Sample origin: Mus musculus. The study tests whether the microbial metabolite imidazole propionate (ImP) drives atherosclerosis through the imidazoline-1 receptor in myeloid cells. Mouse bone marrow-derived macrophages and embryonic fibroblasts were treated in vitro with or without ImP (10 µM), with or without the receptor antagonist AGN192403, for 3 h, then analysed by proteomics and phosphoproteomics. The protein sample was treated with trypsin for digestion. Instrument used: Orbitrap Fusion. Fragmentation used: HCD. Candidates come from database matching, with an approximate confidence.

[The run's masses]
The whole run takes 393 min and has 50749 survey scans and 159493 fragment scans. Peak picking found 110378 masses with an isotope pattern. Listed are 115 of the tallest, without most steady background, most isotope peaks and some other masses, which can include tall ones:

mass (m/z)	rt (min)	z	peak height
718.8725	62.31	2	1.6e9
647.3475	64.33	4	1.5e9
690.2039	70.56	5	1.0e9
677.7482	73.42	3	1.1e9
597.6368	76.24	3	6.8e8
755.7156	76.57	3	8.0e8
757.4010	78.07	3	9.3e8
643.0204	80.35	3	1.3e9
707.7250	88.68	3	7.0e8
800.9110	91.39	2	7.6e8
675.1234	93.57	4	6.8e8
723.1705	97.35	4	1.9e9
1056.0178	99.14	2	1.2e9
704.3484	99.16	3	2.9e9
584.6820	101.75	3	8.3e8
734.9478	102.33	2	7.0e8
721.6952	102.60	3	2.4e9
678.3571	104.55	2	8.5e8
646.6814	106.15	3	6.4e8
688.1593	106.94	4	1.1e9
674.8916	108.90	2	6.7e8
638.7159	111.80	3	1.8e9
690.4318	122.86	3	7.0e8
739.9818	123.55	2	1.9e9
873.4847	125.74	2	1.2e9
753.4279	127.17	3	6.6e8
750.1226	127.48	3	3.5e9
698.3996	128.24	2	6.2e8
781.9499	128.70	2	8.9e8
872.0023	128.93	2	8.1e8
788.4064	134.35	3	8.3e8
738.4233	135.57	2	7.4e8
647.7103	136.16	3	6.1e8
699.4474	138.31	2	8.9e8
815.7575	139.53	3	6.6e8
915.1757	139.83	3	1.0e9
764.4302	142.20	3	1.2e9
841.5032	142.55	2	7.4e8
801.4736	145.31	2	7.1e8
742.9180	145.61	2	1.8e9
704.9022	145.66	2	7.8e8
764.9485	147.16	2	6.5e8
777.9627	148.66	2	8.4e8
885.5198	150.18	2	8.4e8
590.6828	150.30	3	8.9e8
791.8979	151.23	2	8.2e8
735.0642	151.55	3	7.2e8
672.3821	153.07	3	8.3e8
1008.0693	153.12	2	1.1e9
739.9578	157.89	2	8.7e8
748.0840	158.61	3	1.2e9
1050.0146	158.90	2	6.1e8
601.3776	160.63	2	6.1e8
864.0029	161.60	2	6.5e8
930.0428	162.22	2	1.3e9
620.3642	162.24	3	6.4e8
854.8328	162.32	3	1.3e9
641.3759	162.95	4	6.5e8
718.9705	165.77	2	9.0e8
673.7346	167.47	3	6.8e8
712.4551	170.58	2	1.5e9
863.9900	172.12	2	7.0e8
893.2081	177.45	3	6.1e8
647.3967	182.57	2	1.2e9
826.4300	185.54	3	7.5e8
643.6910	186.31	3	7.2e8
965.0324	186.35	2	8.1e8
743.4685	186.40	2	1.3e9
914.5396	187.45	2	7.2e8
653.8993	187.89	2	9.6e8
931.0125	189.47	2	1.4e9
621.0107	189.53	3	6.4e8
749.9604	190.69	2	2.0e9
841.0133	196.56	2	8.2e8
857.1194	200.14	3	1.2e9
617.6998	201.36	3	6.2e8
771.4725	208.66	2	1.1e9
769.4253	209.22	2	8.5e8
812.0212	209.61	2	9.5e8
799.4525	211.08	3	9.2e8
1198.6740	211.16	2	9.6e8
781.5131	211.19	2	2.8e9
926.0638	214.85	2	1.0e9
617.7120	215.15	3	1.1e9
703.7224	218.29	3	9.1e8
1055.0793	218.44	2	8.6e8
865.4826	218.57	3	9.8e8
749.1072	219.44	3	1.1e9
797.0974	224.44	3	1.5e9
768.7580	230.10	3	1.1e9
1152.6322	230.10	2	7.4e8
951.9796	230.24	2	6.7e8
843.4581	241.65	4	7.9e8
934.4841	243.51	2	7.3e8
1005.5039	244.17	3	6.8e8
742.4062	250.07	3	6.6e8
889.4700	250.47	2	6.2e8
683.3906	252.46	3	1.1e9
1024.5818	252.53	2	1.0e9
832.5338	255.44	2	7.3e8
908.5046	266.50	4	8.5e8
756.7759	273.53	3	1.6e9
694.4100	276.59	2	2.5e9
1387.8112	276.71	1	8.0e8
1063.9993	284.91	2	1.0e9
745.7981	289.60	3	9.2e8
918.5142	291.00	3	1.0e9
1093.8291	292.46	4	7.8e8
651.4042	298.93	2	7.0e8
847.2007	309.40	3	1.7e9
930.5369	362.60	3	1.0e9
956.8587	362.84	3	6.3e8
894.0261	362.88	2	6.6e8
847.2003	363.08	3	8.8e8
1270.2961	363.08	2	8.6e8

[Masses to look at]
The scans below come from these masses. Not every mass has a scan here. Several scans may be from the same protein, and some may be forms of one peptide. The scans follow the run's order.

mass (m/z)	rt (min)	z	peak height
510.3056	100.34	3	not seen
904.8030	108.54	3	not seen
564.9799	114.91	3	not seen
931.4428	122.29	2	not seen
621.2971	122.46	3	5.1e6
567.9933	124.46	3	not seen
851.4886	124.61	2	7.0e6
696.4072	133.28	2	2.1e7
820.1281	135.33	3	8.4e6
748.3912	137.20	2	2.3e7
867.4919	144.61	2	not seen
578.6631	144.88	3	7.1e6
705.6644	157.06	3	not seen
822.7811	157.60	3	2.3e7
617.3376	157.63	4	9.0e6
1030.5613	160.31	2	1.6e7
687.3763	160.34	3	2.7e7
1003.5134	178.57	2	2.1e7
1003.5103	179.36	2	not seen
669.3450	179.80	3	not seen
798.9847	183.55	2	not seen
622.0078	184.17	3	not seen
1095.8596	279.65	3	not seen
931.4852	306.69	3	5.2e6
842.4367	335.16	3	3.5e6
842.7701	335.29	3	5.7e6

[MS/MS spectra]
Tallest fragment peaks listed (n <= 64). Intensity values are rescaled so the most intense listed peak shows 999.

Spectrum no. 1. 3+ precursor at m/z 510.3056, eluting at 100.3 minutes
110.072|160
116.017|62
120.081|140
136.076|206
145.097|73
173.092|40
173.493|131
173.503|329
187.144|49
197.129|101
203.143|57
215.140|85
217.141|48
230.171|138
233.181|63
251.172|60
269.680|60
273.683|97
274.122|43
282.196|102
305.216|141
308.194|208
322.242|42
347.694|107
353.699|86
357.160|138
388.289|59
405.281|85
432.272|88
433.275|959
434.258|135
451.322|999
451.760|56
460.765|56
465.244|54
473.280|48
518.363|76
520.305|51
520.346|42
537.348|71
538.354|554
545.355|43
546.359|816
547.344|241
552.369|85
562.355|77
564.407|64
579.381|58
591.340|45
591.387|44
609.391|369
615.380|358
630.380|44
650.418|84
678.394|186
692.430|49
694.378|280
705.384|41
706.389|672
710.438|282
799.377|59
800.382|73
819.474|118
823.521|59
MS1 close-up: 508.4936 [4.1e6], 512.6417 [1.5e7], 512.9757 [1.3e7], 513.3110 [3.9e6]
What each peak is:
ion	m/z
y1	451.322
y2	538.354
y2++	269.680
y3	609.391
y4	710.438
y5	823.521
b1	433.275
b2	546.359
b3	706.389
b4	819.474
y2-H2O	520.346
y4-H2O	692.430
a1	405.281
a2	518.363
a3	678.394
internal TA-CO	145.097
internal TA	173.092
internal LT-CO	187.144
internal LT-H2O	197.129
internal LT	215.140
internal LC[Carbamidomethyl]	274.122
cleaved tag	305.216
Suggested sequence: [TMTpro]-QLC[Carbamidomethyl]LTASK[TMTpro], probability 99%

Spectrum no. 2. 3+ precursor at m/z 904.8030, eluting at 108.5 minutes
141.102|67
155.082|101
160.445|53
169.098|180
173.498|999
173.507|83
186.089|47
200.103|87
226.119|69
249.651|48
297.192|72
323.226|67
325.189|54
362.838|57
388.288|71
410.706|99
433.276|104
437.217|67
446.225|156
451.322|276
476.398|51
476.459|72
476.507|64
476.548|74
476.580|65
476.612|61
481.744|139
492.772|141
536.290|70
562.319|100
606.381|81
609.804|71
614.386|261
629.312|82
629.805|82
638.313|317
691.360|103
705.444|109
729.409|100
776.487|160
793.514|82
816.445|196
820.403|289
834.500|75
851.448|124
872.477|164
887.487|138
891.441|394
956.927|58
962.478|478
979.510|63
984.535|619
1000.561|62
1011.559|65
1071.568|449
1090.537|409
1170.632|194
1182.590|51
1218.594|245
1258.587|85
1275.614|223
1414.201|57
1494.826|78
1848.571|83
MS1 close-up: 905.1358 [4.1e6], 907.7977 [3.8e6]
What each peak is:
ion	m/z
y1	451.322
y2	614.386
y3	729.409
y4	816.445
y5	887.487
y6	984.535
y6++	492.772
y7	1071.568
y7++	536.290
y8	1170.632
y12	1494.826
b1	433.276
b2	562.319
b3	691.360
b4	820.403
b5	891.441
b6	962.478
b7	1090.537
b8	1218.594
b9	1275.614
b9-NH3	1258.587
internal PA-CO	141.102
internal GP	155.082
internal PA	169.098
internal QG	186.089
internal AQ	200.103
internal GPA	226.119
internal GPAV	325.189
Suggested sequence: [TMTpro]-QEEEAAQQGPAVVSPASDYK[TMTpro], probability 99%

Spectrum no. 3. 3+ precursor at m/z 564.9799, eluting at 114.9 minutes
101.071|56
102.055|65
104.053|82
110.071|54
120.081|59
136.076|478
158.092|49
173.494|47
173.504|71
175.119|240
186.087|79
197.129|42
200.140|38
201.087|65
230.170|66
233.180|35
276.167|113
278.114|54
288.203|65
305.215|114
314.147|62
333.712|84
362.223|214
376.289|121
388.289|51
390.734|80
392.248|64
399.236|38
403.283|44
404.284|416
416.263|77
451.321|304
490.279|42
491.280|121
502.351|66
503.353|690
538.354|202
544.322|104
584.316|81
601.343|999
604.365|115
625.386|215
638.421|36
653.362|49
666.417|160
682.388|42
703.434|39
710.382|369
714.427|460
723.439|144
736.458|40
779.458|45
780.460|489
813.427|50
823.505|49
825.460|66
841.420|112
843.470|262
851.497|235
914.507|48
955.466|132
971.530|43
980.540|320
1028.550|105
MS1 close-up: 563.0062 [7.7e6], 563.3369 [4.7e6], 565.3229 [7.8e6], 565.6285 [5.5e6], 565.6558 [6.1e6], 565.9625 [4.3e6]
What each peak is:
ion	m/z
y1	451.321
y2	538.354
y3	625.386
b1	392.248
b4	653.362
b5	710.382
b6	841.420
b7	955.466
a5	682.388
a6	813.427
imm. M	104.053
imm. F	120.081
cleaved tag	305.215
Suggested sequence: [TMTpro]-SFGGGMNLSSK[TMTpro], probability 99%

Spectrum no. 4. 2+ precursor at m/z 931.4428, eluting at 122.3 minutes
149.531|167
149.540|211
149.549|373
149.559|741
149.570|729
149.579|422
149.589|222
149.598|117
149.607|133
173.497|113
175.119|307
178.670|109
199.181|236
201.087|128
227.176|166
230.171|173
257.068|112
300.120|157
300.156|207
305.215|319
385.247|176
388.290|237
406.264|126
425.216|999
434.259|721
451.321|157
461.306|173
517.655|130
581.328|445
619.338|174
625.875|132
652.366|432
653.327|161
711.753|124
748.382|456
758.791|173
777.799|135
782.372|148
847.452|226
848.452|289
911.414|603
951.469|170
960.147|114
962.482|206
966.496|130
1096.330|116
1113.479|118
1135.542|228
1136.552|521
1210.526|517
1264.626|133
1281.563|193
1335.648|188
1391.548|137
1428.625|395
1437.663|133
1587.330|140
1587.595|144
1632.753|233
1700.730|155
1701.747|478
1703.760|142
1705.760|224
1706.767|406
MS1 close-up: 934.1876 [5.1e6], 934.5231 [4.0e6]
What each peak is:
ion	m/z
y1	175.119
y3	425.216
y5	653.327
y6	782.372
y7	911.414
y9	1113.479
y10	1210.526
y11	1281.563
y12	1428.625
b1	434.259
b2	581.328
b3	652.366
b6	951.469
b10	1437.663
a1	406.264
internal PSD	300.120
cleaved tag	305.215
Suggested sequence: [TMTpro]-EFAPSDEELDSYR, probability 99%

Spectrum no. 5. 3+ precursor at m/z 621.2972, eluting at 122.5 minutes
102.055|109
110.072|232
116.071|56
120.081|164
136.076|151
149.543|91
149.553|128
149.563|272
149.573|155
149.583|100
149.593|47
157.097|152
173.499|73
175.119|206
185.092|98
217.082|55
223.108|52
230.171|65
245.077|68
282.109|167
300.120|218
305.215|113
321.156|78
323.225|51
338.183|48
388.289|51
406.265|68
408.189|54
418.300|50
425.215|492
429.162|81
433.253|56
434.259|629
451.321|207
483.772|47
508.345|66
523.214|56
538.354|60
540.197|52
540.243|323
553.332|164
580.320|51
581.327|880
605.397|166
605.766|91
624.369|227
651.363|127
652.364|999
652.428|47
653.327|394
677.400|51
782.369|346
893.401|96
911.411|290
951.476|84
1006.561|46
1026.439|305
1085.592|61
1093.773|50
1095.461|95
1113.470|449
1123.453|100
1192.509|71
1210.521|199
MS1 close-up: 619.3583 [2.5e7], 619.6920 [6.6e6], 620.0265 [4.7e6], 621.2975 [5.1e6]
The same neutral mass as scan 4, in a different charge state and at about the same time. The peaks in common include scan 4's b6, y1, y3, y5, y6, y7, y9 and y10.
What each peak is:
ion	m/z
y1	175.119
y2	338.183
y3	425.215
y4	540.243
y5	653.327
y6	782.369
y7	911.411
y8	1026.439
y9	1113.470
y10	1210.521
y10++	605.766
b1	434.259
b2	581.327
b3	652.364
b6	951.476
y2-NH3	321.156
y3-NH3	408.189
y4-NH3	523.214
y7-H2O	893.401
y9-H2O	1095.461
y10-H2O	1192.509
a1	406.265
a2	553.332
a3	624.369
internal PS-CO	157.097
internal PS	185.092
internal DE-CO	217.082
internal DE	245.077
internal PSD-H2O	282.109
internal PSD	300.120
internal PSDE	429.162
imm. E	102.055
imm. F	120.081
imm. Y	136.076
cleaved tag	305.215
Suggested sequence: [TMTpro]-EFAPSDEELDSYR, probability 99%

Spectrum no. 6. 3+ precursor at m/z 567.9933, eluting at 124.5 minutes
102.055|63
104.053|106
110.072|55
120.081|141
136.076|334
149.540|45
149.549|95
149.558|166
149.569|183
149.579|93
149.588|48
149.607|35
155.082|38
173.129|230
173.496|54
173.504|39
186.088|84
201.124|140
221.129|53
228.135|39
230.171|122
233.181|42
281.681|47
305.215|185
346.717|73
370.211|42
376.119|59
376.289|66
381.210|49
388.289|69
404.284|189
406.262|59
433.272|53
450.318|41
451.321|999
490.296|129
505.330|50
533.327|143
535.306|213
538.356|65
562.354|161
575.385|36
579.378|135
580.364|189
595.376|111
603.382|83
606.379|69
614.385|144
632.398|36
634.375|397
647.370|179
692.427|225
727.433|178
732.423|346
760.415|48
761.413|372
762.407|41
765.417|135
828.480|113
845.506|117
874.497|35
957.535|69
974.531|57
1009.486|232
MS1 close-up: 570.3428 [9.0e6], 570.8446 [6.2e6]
What each peak is:
ion	m/z
y1	451.321
y2	580.364
y3	727.433
y4	828.480
b1	404.284
b2	533.327
b3	647.370
b4	761.413
b5	874.497
y2-H2O	562.354
y2-H2O++	281.681
b6-H2O	957.535
a1	376.289
a2	505.330
imm. E	102.055
imm. F	120.081
cleaved tag	305.215
Suggested sequence: [TMTpro]-VENNLTFEK[TMTpro], probability 99%
Apparently also in the isolation window: [TMTpro]-GAGIEIYPGSK[TMTpro], 3+, precursor 567.34. Ions: b2 433.272, b3 490.296, y2 538.356, y3 595.376, b4 603.382, y4 692.427, b5 732.423, b6 845.506

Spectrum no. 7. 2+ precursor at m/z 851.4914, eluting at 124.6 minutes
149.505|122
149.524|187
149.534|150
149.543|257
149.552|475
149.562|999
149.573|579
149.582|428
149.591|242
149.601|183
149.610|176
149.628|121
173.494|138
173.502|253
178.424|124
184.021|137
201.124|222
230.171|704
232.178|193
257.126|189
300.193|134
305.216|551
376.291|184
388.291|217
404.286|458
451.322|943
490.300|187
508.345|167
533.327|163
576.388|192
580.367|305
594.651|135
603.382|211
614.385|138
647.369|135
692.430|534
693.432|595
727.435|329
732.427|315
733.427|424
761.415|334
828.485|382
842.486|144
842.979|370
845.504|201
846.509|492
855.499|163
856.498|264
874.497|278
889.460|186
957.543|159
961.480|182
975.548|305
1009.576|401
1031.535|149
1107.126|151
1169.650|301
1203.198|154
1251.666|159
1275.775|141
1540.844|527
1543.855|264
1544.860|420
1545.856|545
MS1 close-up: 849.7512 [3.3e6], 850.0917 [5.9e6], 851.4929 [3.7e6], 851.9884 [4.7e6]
The same neutral mass as scan 6, at another charge and at about the same time. Recurring here: that scan's b2, b3, b4, b5, y1, y2, y3 and y4.
What each peak is:
ion	m/z
y1	451.322
y2	580.367
y3	727.435
y4	828.485
y7	1169.650
b1	404.286
b2	533.327
b3	647.369
b4	761.415
b5	874.497
b6	975.548
b8	1251.666
b5-H2O	856.498
b6-H2O	957.543
a1	376.291
a5	846.509
precursor-H2O++	842.486
precursor-NH3++	842.979
cleaved tag	305.216
Suggested sequence: [TMTpro]-VENNLTFEK[TMTpro], probability 99%

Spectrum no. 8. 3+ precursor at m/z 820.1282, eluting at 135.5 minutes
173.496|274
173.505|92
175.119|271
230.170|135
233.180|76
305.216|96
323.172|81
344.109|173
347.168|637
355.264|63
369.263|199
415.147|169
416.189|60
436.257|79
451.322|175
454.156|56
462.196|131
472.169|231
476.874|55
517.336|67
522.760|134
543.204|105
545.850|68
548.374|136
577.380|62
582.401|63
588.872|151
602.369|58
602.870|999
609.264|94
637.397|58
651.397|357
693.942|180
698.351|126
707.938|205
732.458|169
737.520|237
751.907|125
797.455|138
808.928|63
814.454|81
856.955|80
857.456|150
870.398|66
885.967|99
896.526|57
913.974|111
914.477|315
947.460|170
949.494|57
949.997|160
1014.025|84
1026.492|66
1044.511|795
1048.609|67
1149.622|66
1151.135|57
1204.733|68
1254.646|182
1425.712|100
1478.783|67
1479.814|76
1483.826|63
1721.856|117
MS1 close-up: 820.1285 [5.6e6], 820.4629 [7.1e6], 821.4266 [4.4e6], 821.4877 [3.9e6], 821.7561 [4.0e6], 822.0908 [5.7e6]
What each peak is:
ion	m/z
y1	175.119
y3	347.168
y4	462.196
y5	609.264
y8	947.460
y9	1044.511
y9++	522.760
y11	1254.646
y13	1425.712
y16	1721.856
b1	737.520
b1++	369.263
b4++	517.336
b5++	545.850
b6	1204.733
b6++	602.870
b7++	651.397
b8++	707.938
precursor-NH3+++	814.454
internal PPQ	323.172
internal LPPQ	436.257
internal PPQIFN[Deamidated]	698.351
cleaved tag	305.216
Suggested sequence: [TMTpro]-K[TMTpro]PAQGNPLPPQIFN[Deamidated]GDR, probability 99%

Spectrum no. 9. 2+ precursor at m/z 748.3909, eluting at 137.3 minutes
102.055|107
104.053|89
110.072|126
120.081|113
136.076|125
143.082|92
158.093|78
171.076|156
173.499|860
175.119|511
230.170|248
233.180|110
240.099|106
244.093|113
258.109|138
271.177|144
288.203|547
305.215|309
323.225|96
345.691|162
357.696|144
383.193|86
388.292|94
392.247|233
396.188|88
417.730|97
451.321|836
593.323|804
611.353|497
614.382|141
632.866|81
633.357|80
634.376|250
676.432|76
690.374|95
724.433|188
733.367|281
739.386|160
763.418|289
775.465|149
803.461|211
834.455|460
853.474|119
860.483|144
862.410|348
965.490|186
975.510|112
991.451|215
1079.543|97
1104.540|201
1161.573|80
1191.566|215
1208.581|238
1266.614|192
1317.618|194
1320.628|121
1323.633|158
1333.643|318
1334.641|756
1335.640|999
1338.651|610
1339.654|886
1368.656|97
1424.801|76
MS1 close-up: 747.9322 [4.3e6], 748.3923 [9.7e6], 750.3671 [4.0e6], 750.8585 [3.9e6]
What each peak is:
ion	m/z
y1	175.119
y2	288.203
y6	733.367
y7	862.410
y8	991.451
y9	1104.540
b1	392.247
b3	634.376
b4	763.418
b5	834.455
b6	965.490
b7	1079.543
b8	1208.581
y1-NH3	158.093
y2-NH3	271.177
precursor-H2O++	739.386
imm. E	102.055
imm. M	104.053
cleaved tag	305.215
Suggested sequence: [TMTpro]-SIEEAMNEIR, probability 99%

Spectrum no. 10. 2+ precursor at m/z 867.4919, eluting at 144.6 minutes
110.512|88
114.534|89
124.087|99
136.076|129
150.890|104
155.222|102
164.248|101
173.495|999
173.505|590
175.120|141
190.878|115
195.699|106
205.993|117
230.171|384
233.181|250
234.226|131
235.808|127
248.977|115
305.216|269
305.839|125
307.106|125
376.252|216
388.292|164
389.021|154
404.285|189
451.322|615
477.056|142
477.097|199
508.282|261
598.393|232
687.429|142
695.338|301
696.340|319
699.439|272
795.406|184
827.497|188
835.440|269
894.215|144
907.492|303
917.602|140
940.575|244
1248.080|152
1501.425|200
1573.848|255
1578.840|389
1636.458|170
What each peak is:
ion	m/z
y1	451.322
y2	598.393
y3	699.439
y4	827.497
y5	940.575
b3	695.338
b5	907.492
cleaved tag	305.216
Suggested sequence: [TMTpro]-TC[Carbamidomethyl]EVLQTFK[TMTpro], probability 99%

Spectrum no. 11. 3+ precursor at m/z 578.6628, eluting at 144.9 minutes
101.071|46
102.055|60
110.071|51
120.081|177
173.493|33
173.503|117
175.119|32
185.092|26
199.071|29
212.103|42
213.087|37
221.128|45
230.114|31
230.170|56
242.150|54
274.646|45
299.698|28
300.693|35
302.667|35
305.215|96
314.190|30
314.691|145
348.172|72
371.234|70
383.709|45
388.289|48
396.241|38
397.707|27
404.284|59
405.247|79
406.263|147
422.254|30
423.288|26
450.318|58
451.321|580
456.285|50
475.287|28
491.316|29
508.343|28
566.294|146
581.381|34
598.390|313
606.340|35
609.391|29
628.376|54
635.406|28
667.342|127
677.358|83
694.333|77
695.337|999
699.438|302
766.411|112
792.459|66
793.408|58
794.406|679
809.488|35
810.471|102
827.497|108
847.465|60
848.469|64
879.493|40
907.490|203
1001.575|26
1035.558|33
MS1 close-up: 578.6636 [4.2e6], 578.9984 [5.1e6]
The same neutral mass as scan 10, at another charge and at about the same time. Shared peaks include that scan's b3, b5, y1, y2, y3 and y4.
What each peak is:
ion	m/z
y1	451.321
y2	598.390
y2++	299.698
y3	699.438
y4	827.497
b1	406.263
b2	566.294
b3	695.337
b4	794.406
b5	907.490
b6	1035.558
y4-H2O	809.488
y4-NH3	810.471
y4-H2O++	405.247
a3	667.342
a4	766.411
a5	879.493
internal QT-H2O	212.103
internal QT	230.114
internal LQ	242.150
imm. Q	101.071
imm. E	102.055
imm. F	120.081
cleaved tag	305.215
Suggested sequence: [TMTpro]-TC[Carbamidomethyl]EVLQTFK[TMTpro], probability 99%

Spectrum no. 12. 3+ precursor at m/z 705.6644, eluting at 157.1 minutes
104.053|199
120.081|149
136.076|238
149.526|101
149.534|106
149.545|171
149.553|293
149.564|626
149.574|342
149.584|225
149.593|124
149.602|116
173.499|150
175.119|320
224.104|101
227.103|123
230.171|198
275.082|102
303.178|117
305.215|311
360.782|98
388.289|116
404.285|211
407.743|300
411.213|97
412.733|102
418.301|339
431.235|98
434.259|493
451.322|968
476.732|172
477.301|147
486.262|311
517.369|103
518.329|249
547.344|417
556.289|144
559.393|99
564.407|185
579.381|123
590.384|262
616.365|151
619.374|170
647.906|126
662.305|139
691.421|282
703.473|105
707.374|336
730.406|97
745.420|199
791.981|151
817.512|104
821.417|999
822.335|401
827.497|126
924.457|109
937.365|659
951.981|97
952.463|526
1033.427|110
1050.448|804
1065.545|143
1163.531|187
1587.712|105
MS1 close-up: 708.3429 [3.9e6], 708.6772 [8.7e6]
What each peak is:
ion	m/z
y1	175.119
y2	303.178
y3	431.235
y5	662.305
y6	822.335
y7	937.365
y8	1050.448
y9	1163.531
b1	434.259
b2	547.344
b3	707.374
b4	821.417
b5	952.463
b6	1065.545
y8-NH3	1033.427
a5	924.457
imm. M	104.053
cleaved tag	305.215
Suggested sequence: [TMTpro]-ELC[Carbamidomethyl]NMILDC[Carbamidomethyl]C[Carbamidomethyl]AQQR, probability 99%

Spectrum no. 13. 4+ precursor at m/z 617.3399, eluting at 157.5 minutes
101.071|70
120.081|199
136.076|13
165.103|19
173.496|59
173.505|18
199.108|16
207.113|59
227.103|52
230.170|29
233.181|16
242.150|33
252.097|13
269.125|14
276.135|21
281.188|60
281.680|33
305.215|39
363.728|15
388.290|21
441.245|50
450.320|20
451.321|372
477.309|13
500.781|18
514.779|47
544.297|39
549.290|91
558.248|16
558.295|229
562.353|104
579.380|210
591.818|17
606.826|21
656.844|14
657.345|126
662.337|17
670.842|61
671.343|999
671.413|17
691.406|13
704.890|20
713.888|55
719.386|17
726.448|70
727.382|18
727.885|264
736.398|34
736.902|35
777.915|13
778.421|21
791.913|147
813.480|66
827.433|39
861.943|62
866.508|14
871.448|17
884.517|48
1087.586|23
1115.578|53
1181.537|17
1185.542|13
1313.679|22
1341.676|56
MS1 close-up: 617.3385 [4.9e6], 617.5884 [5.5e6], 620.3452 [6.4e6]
What each peak is:
ion	m/z
y1	451.321
y2	579.380
y3	726.448
y3++	363.728
y4	813.480
y5	884.517
b5++	441.245
b6++	514.779
b7	1115.578
b7++	558.295
b8++	606.826
b9	1341.676
b9++	671.343
b10++	727.885
b11++	791.913
b12++	827.433
y2-NH3	562.353
y2-NH3++	281.680
y5-H2O	866.508
b7-H2O++	549.290
b9-H2O++	662.337
b13-H2O++	861.943
a7	1087.586
a9	1313.679
internal PE-CO	199.108
internal PE	227.103
internal LQ	242.150
internal FQ	276.135
imm. Q	101.071
imm. F	120.081
cleaved tag	305.215
Suggested sequence: [TMTpro]-RFGSEFSPELQASFQK[TMTpro], probability 99%

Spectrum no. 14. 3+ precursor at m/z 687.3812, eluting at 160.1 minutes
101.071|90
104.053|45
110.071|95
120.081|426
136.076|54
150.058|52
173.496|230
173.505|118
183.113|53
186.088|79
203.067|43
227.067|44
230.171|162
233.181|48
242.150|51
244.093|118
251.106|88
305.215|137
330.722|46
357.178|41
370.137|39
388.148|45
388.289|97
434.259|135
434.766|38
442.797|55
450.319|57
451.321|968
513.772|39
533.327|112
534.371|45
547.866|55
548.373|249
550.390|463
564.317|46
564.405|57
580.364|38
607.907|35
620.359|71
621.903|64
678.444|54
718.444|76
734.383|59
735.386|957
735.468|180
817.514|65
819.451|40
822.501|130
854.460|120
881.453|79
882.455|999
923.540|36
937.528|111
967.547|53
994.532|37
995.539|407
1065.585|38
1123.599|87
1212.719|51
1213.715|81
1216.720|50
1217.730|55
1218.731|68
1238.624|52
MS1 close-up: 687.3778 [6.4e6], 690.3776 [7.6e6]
What each peak is:
ion	m/z
y1	451.321
y2	550.390
y3	678.444
y4	735.468
y5	822.501
y6	937.528
y7	1065.585
b1	434.259
b2	533.327
b3	620.359
b4	735.386
b5	882.455
b6	995.539
b7	1123.599
b8	1238.624
y4-NH3	718.444
a5	854.460
a6	967.547
internal GQ	186.088
internal SD	203.067
internal IQ	242.150
internal QD	244.093
internal IQD	357.178
internal QDSG	388.148
imm. Q	101.071
imm. F	120.081
cleaved tag	305.215
Suggested sequence: [TMTpro]-EVSDFIQDSGQVK[TMTpro], probability 90%

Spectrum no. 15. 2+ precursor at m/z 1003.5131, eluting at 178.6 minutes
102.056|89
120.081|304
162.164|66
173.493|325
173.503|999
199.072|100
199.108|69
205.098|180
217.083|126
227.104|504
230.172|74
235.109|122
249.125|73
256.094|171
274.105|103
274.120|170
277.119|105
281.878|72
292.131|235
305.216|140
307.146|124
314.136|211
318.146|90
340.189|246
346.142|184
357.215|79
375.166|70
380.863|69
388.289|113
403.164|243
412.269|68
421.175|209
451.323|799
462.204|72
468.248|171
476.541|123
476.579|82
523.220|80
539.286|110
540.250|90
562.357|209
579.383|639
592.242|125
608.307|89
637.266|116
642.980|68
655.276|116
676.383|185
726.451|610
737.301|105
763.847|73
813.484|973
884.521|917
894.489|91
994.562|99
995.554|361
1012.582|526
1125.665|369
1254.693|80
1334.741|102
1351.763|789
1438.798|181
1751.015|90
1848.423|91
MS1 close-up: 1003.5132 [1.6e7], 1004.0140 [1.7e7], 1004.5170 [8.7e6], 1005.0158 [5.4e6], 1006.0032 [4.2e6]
Relative to scan 13, this peptide measures about 460.32 Da lighter. Shared peaks include scan 13's y1, y2, y3, y4 and y5. Shifted by that mass: that scan's b7 to 655.276 (b6 here).
What each peak is:
ion	m/z
y1	451.323
y2	579.383
y3	726.451
y4	813.484
y5	884.521
y6	1012.582
y7	1125.665
y9	1351.763
y9++	676.383
y10	1438.798
b2	205.098
b3	292.131
b4	421.175
b6	655.276
y2-NH3	562.357
y6-H2O	994.562
y6-NH3	995.554
y9-NH3	1334.741
b3-H2O	274.120
b4-H2O	403.164
b6-H2O	637.266
internal SE-H2O	199.072
internal PE-CO	199.108
internal SE	217.083
internal PE	227.104
internal FS	235.109
internal EF-CO	249.125
internal GSE-H2O	256.094
internal GSE	274.105
internal EF	277.119
internal SPE	314.136
internal PEL	340.189
internal PELQ	468.248
internal PELQA	539.286
imm. E	102.056
imm. F	120.081
cleaved tag	305.216
Suggested sequence: FGSEFSPELQASFQK[TMTpro], probability 99%

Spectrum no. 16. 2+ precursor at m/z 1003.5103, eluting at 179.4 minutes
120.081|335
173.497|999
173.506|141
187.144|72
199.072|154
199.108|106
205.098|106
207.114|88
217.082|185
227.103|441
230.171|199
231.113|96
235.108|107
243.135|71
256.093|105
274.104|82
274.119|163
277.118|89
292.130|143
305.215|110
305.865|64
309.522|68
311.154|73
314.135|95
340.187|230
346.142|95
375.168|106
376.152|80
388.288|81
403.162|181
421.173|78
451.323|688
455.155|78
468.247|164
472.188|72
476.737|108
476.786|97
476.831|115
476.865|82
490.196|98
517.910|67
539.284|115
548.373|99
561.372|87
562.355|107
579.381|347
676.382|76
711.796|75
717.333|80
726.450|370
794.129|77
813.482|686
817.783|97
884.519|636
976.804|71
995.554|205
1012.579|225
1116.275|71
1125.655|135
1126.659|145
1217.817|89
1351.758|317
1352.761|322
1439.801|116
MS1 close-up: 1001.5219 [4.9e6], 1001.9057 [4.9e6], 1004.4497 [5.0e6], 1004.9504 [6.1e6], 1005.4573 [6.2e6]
Same precursor as scan 15. Recurring here: scan 15's y2, y3, y4, y5, y6, y7, y9 and y9++.
What each peak is:
ion	m/z
y1	451.323
y2	579.381
y3	726.450
y4	813.482
y5	884.519
y6	1012.579
y7	1125.655
y9	1351.758
y9++	676.382
b2	205.098
b3	292.130
b4	421.173
y2-H2O	561.372
y2-NH3	562.355
y6-NH3	995.554
b3-H2O	274.119
b4-H2O	403.162
internal SE-H2O	199.072
internal PE-CO	199.108
internal FS-CO	207.114
internal SE	217.082
internal PE	227.103
internal FS	235.108
internal EL	243.135
internal GSE-H2O	256.093
internal GSE	274.104
internal EF	277.118
internal SPE	314.135
internal PEL	340.187
internal PELQ	468.247
internal PELQA	539.284
imm. F	120.081
cleaved tag	305.215
y7 13C	1126.659
y9 13C	1352.761
Suggested sequence: FGSEFSPELQASFQK[TMTpro], probability 99%

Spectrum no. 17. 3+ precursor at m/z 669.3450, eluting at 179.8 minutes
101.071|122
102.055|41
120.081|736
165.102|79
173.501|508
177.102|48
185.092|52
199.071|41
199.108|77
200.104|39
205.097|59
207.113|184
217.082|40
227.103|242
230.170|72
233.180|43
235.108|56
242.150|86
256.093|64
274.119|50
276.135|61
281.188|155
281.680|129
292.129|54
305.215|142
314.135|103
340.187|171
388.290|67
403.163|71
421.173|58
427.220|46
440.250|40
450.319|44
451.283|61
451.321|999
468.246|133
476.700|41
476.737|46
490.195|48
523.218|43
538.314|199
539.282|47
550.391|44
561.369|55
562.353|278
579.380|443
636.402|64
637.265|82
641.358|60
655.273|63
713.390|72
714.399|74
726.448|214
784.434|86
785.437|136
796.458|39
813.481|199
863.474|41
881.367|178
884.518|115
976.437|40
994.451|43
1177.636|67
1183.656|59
Same neutral mass as scan 15, at another charge. Recurring here: that scan's b3, b4, b6, y1, y2, y3, y4 and y5.
What each peak is:
ion	m/z
y1	451.321
y2	579.380
y3	726.448
y4	813.481
y5	884.518
b2	205.097
b3	292.129
b4	421.173
b6	655.273
b8	881.367
b9	994.451
y2-H2O	561.369
y2-NH3	562.353
y2-NH3++	281.680
y4-NH3	796.458
y11-H2O++	784.434
b3-H2O	274.119
b4-H2O	403.163
b6-H2O	637.265
b9-H2O	976.437
a2	177.102
internal SP	185.092
internal SE-H2O	199.071
internal PE-CO	199.108
internal QA	200.104
internal FS-CO	207.113
internal SE	217.082
internal PE	227.103
internal FS	235.108
internal LQ	242.150
internal FQ	276.135
internal SPE	314.135
internal PEL	340.187
internal SPEL	427.220
internal PELQ	468.246
internal PELQA	539.282
imm. Q	101.071
imm. E	102.055
imm. F	120.081
cleaved tag	305.215
Suggested sequence: FGSEFSPELQASFQK[TMTpro], probability 99%

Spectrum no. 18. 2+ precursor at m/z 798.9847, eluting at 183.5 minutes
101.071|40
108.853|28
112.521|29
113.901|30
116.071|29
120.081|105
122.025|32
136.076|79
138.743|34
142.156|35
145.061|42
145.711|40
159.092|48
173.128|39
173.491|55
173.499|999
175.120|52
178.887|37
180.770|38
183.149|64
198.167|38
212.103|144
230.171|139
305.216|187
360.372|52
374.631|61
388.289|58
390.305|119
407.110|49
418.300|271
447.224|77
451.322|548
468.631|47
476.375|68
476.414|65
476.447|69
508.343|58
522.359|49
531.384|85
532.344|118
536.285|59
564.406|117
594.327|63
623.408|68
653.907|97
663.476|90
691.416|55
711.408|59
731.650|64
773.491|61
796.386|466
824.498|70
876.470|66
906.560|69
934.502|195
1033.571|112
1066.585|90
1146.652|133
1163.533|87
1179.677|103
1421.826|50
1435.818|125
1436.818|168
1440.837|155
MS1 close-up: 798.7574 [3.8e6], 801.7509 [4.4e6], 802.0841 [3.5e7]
What each peak is:
ion	m/z
y1	451.322
y2	564.406
y3	663.476
y6	906.560
y7	1066.585
y8	1179.677
b1	418.300
b2	531.384
b3	691.416
b6	934.502
b7	1033.571
b8	1146.652
a1	390.305
cleaved tag	305.216
Suggested sequence: [TMTpro]-LLC[Carbamidomethyl]GADVLK[TMTpro], probability 99%

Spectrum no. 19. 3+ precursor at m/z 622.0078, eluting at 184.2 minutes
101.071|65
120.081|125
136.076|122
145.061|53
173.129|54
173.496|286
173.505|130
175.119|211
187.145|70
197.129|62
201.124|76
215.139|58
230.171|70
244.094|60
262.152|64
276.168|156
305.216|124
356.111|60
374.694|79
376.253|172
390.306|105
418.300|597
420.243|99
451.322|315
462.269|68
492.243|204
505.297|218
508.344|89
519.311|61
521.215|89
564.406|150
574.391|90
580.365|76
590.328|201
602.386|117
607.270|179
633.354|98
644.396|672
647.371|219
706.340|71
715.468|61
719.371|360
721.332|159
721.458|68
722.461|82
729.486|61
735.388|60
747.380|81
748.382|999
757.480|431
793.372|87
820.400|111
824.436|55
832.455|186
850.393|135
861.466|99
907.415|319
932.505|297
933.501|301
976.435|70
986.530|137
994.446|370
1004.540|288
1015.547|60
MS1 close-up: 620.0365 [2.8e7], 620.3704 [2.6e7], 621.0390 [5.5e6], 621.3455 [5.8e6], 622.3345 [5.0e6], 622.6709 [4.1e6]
What each peak is:
ion	m/z
y1	175.119
y2	276.168
y4	492.243
y5	607.270
y6	706.340
y7	793.372
y8	850.393
y9	907.415
y10	994.446
b1	418.300
b3	644.396
b4	757.480
y10-H2O	976.435
a1	390.306
a4	729.486
cleaved tag	305.216
Suggested sequence: [TMTpro]-IPELLSGGSVDSETR, probability 90%
Apparently also in the isolation window: [TMTpro]-AEQDIATLEQSISR, 3+, precursor 622.33. Ions: y2 262.152, y4 462.269, b2 505.297, y5 590.328, b3 633.354, y6 719.371, b4 748.382, y7 832.455, b5 861.466, b6 932.505, y8 933.501, y9 1004.540

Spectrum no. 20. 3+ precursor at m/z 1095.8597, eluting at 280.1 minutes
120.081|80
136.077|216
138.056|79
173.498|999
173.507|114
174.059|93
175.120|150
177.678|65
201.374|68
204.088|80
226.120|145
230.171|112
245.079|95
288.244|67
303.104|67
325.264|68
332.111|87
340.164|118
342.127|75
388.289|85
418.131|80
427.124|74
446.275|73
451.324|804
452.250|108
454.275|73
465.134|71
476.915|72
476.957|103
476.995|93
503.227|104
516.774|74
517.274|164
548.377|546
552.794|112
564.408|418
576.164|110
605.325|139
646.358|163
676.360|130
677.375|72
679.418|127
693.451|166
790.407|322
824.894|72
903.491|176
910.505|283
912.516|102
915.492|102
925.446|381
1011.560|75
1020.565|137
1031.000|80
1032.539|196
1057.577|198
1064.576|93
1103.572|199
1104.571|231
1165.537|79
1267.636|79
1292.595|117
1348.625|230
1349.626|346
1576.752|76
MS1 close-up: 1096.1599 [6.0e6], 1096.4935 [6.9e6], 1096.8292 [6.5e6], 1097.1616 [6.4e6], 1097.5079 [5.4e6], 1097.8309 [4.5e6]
What each peak is:
ion	m/z
y1	175.120
y4	446.275
y6	646.358
y13	1348.625
b3	605.325
b4	676.360
b5	790.407
b6	903.491
b7	1032.539
b8	1103.572
imm. Y	136.077
b8 13C	1104.571
y13 13C	1349.626
Suggested sequence: [TMTpro]-GQDANLEAYTDDLGAVGGAC[Carbamidomethyl]LEDEASALR, probability 90%

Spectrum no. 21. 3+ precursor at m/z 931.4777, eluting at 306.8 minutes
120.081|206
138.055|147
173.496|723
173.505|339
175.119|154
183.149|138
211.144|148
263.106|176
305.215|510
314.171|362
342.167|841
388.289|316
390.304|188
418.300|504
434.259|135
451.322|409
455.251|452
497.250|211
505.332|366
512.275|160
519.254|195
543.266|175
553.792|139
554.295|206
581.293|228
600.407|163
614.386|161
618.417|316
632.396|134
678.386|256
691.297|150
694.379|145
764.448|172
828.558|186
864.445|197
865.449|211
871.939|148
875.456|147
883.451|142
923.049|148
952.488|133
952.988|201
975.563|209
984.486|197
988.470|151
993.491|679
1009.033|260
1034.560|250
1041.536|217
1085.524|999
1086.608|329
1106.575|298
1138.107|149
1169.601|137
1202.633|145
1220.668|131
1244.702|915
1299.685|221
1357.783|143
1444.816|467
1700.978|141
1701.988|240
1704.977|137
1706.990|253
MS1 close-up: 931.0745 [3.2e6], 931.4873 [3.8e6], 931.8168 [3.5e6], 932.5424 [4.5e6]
What each peak is:
ion	m/z
y1	175.119
y4	519.254
y6	691.297
y9	988.470
y10	1085.524
y10++	543.266
y15++	984.486
y19++	1169.601
b3	342.167
b4	455.251
b5	512.275
y15-CH4SO++	952.488
b6-H2O	581.293
b7-H2O	694.379
a3	314.171
cleaved tag	305.215
y15-CH4SO++ 13C	952.988
Suggested sequence: [Acetyl]-ADLLGSILSSM[Oxidation]EK[TMTpro]PPSLGDQESR, probability 90%
Apparently also in the isolation window: [TMTpro]-ELMGEEILGASLSAPLTC[Carbamidomethyl]YK[TMTpro], 3+, precursor 930.84. Ions: y1 451.322, y2 614.386, b3 678.386, b5 864.445, b6 993.491, b7 1106.575

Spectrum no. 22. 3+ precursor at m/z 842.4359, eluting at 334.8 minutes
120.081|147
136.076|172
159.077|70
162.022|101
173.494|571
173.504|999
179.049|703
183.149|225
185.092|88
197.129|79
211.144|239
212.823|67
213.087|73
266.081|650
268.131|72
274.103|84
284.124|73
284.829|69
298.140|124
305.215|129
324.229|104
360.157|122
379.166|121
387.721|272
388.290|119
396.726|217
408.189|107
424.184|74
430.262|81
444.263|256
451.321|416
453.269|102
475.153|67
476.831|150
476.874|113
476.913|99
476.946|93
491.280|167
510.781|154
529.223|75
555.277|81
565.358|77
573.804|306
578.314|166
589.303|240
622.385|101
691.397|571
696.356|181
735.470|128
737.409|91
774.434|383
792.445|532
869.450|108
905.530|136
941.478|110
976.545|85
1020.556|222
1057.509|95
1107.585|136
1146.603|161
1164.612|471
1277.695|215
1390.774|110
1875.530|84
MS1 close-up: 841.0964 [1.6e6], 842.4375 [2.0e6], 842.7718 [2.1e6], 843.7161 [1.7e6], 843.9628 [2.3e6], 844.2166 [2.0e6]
What each peak is:
ion	m/z
y1	179.049
y2	266.081
y3	379.166
y5	589.303
b2	491.280
b3	578.314
b4	691.397
b5	792.445
b6	905.530
b7	1020.556
b8	1107.585
b9	1164.612
b10	1277.695
b11	1390.774
b5-H2O	774.434
b9-H2O	1146.603
internal SA	159.077
internal PL-CO	183.149
internal PL	211.144
internal SAD	274.103
internal DAP	284.124
internal PLL	324.229
cleaved tag	305.215
Suggested sequence: [TMTpro]-ADSLTLDSGLLTTSADAPLLSC[Carbamidomethyl], probability 99%

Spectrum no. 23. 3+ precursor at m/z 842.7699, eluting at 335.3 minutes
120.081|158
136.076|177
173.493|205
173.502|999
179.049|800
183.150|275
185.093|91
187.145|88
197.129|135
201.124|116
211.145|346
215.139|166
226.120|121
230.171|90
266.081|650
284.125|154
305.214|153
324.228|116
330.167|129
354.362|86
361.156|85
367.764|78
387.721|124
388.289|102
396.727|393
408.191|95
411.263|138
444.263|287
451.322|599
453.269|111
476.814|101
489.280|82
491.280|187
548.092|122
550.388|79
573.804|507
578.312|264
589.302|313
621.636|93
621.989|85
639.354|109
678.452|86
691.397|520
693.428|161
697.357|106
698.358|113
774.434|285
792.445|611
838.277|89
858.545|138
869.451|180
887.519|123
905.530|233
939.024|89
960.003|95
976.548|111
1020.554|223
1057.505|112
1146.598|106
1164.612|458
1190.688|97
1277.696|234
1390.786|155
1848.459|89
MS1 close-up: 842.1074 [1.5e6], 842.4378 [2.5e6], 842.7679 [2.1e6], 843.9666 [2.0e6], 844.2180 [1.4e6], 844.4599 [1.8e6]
What each peak is:
ion	m/z
y1	179.049
y2	266.081
y5	589.302
b2	491.280
b3	578.312
b4	691.397
b5	792.445
b6	905.530
b7	1020.554
b9	1164.612
b10	1277.696
b11	1390.786
y3-H2O	361.156
b5-H2O	774.434
b6-H2O	887.519
b9-H2O	1146.598
internal DAP	284.125
internal PLL	324.228
internal TLD	330.167
internal PLLS	411.263
cleaved tag	305.214
Suggested sequence: [TMTpro]-ADSLTLDSGLLTTSADAPLLSC[Carbamidomethyl] at M+1, probability 99%

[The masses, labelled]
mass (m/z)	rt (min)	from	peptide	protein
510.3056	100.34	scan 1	[TMTpro]-QLC[Carbamidomethyl]LTASK[TMTpro]	Cwc22
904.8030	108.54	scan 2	[TMTpro]-QEEEAAQQGPAVVSPASDYK[TMTpro]	Spag7
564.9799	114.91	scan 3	[TMTpro]-SFGGGMNLSSK[TMTpro]	Pmpcb
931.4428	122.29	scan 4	[TMTpro]-EFAPSDEELDSYR	Spag7
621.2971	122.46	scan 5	[TMTpro]-EFAPSDEELDSYR	Spag7
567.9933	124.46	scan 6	[TMTpro]-VENNLTFEK[TMTpro]	Serpinb9
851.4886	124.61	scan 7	[TMTpro]-VENNLTFEK[TMTpro]	Serpinb9
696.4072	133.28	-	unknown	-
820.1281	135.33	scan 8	[TMTpro]-K[TMTpro]PAQGNPLPPQIFN[Deamidated]GDR	Sh3bgrl2
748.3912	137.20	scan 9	[TMTpro]-SIEEAMNEIR	Spag7
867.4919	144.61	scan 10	[TMTpro]-TC[Carbamidomethyl]EVLQTFK[TMTpro]	Serpinb9
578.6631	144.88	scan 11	[TMTpro]-TC[Carbamidomethyl]EVLQTFK[TMTpro]	Serpinb9
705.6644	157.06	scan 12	[TMTpro]-ELC[Carbamidomethyl]NMILDC[Carbamidomethyl]C[Carbamidomethyl]AQQR	Cwc22
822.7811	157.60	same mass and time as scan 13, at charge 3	[TMTpro]-RFGSEFSPELQASFQK[TMTpro]	Hemoglobin fetal subunit beta (P02081) of Bos taurus (or a close relative), a contaminant
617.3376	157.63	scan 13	[TMTpro]-RFGSEFSPELQASFQK[TMTpro]	Hemoglobin fetal subunit beta (P02081) of Bos taurus (or a close relative), a contaminant
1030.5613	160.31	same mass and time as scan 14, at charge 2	[TMTpro]-EVSDFIQDSGQVK[TMTpro]	Spag7
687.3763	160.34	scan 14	[TMTpro]-EVSDFIQDSGQVK[TMTpro]	Spag7
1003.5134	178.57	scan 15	FGSEFSPELQASFQK[TMTpro]	Hemoglobin fetal subunit beta (P02081) of Bos taurus (or a close relative), a contaminant
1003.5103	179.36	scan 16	FGSEFSPELQASFQK[TMTpro]	Hemoglobin fetal subunit beta (P02081) of Bos taurus (or a close relative), a contaminant
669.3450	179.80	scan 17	FGSEFSPELQASFQK[TMTpro]	Hemoglobin fetal subunit beta (P02081) of Bos taurus (or a close relative), a contaminant
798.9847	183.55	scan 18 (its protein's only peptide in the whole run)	[TMTpro]-LLC[Carbamidomethyl]GADVLK[TMTpro]	Nmnat3 (rests on one peptide)
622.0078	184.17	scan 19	[TMTpro]-IPELLSGGSVDSETR	Serpinb9
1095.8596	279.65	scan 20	[TMTpro]-GQDANLEAYTDDLGAVGGAC[Carbamidomethyl]LEDEASALR	Wipi2
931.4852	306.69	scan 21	[Acetyl]-ADLLGSILSSM[Oxidation]EK[TMTpro]PPSLGDQESR	Spag7
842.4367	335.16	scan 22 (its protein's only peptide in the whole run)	[TMTpro]-ADSLTLDSGLLTTSADAPLLSC[Carbamidomethyl]	Bacc1 (or a close relative) (rests on one peptide)
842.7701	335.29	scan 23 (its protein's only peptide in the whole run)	[TMTpro]-ADSLTLDSGLLTTSADAPLLSC[Carbamidomethyl] at M+1	Bacc1 (or a close relative) (rests on one peptide)

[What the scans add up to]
- Scans 1 and 12: 2 peptides of Pre-mRNA-splicing factor CWC22 homolog (Cwc22, Q8C5N3). These scans cover residues 249-256 and 487-500 of its 908 residues.
- Scans 2, 4, 5, 9, 14 and 21: 5 peptides of Sperm-associated antigen 7 (Spag7, Q7TNE3). These scans cover residues 2-24, 55-67, 110-122, 145-164 and 202-211 of its 227 residues.
- Scans 6, 7, 10, 11 and 19: 3 peptides of Leukocyte elastase inhibitor (Serpinb9, O08797). These scans cover residues 97-105, 144-158 and 242-250 of its 374 residues.
- Scans 13, 15, 16 and 17: 2 peptides of Hemoglobin fetal subunit beta (P02081, Bos taurus), a common contaminant. These scans cover residues 116-131 of its 145 residues.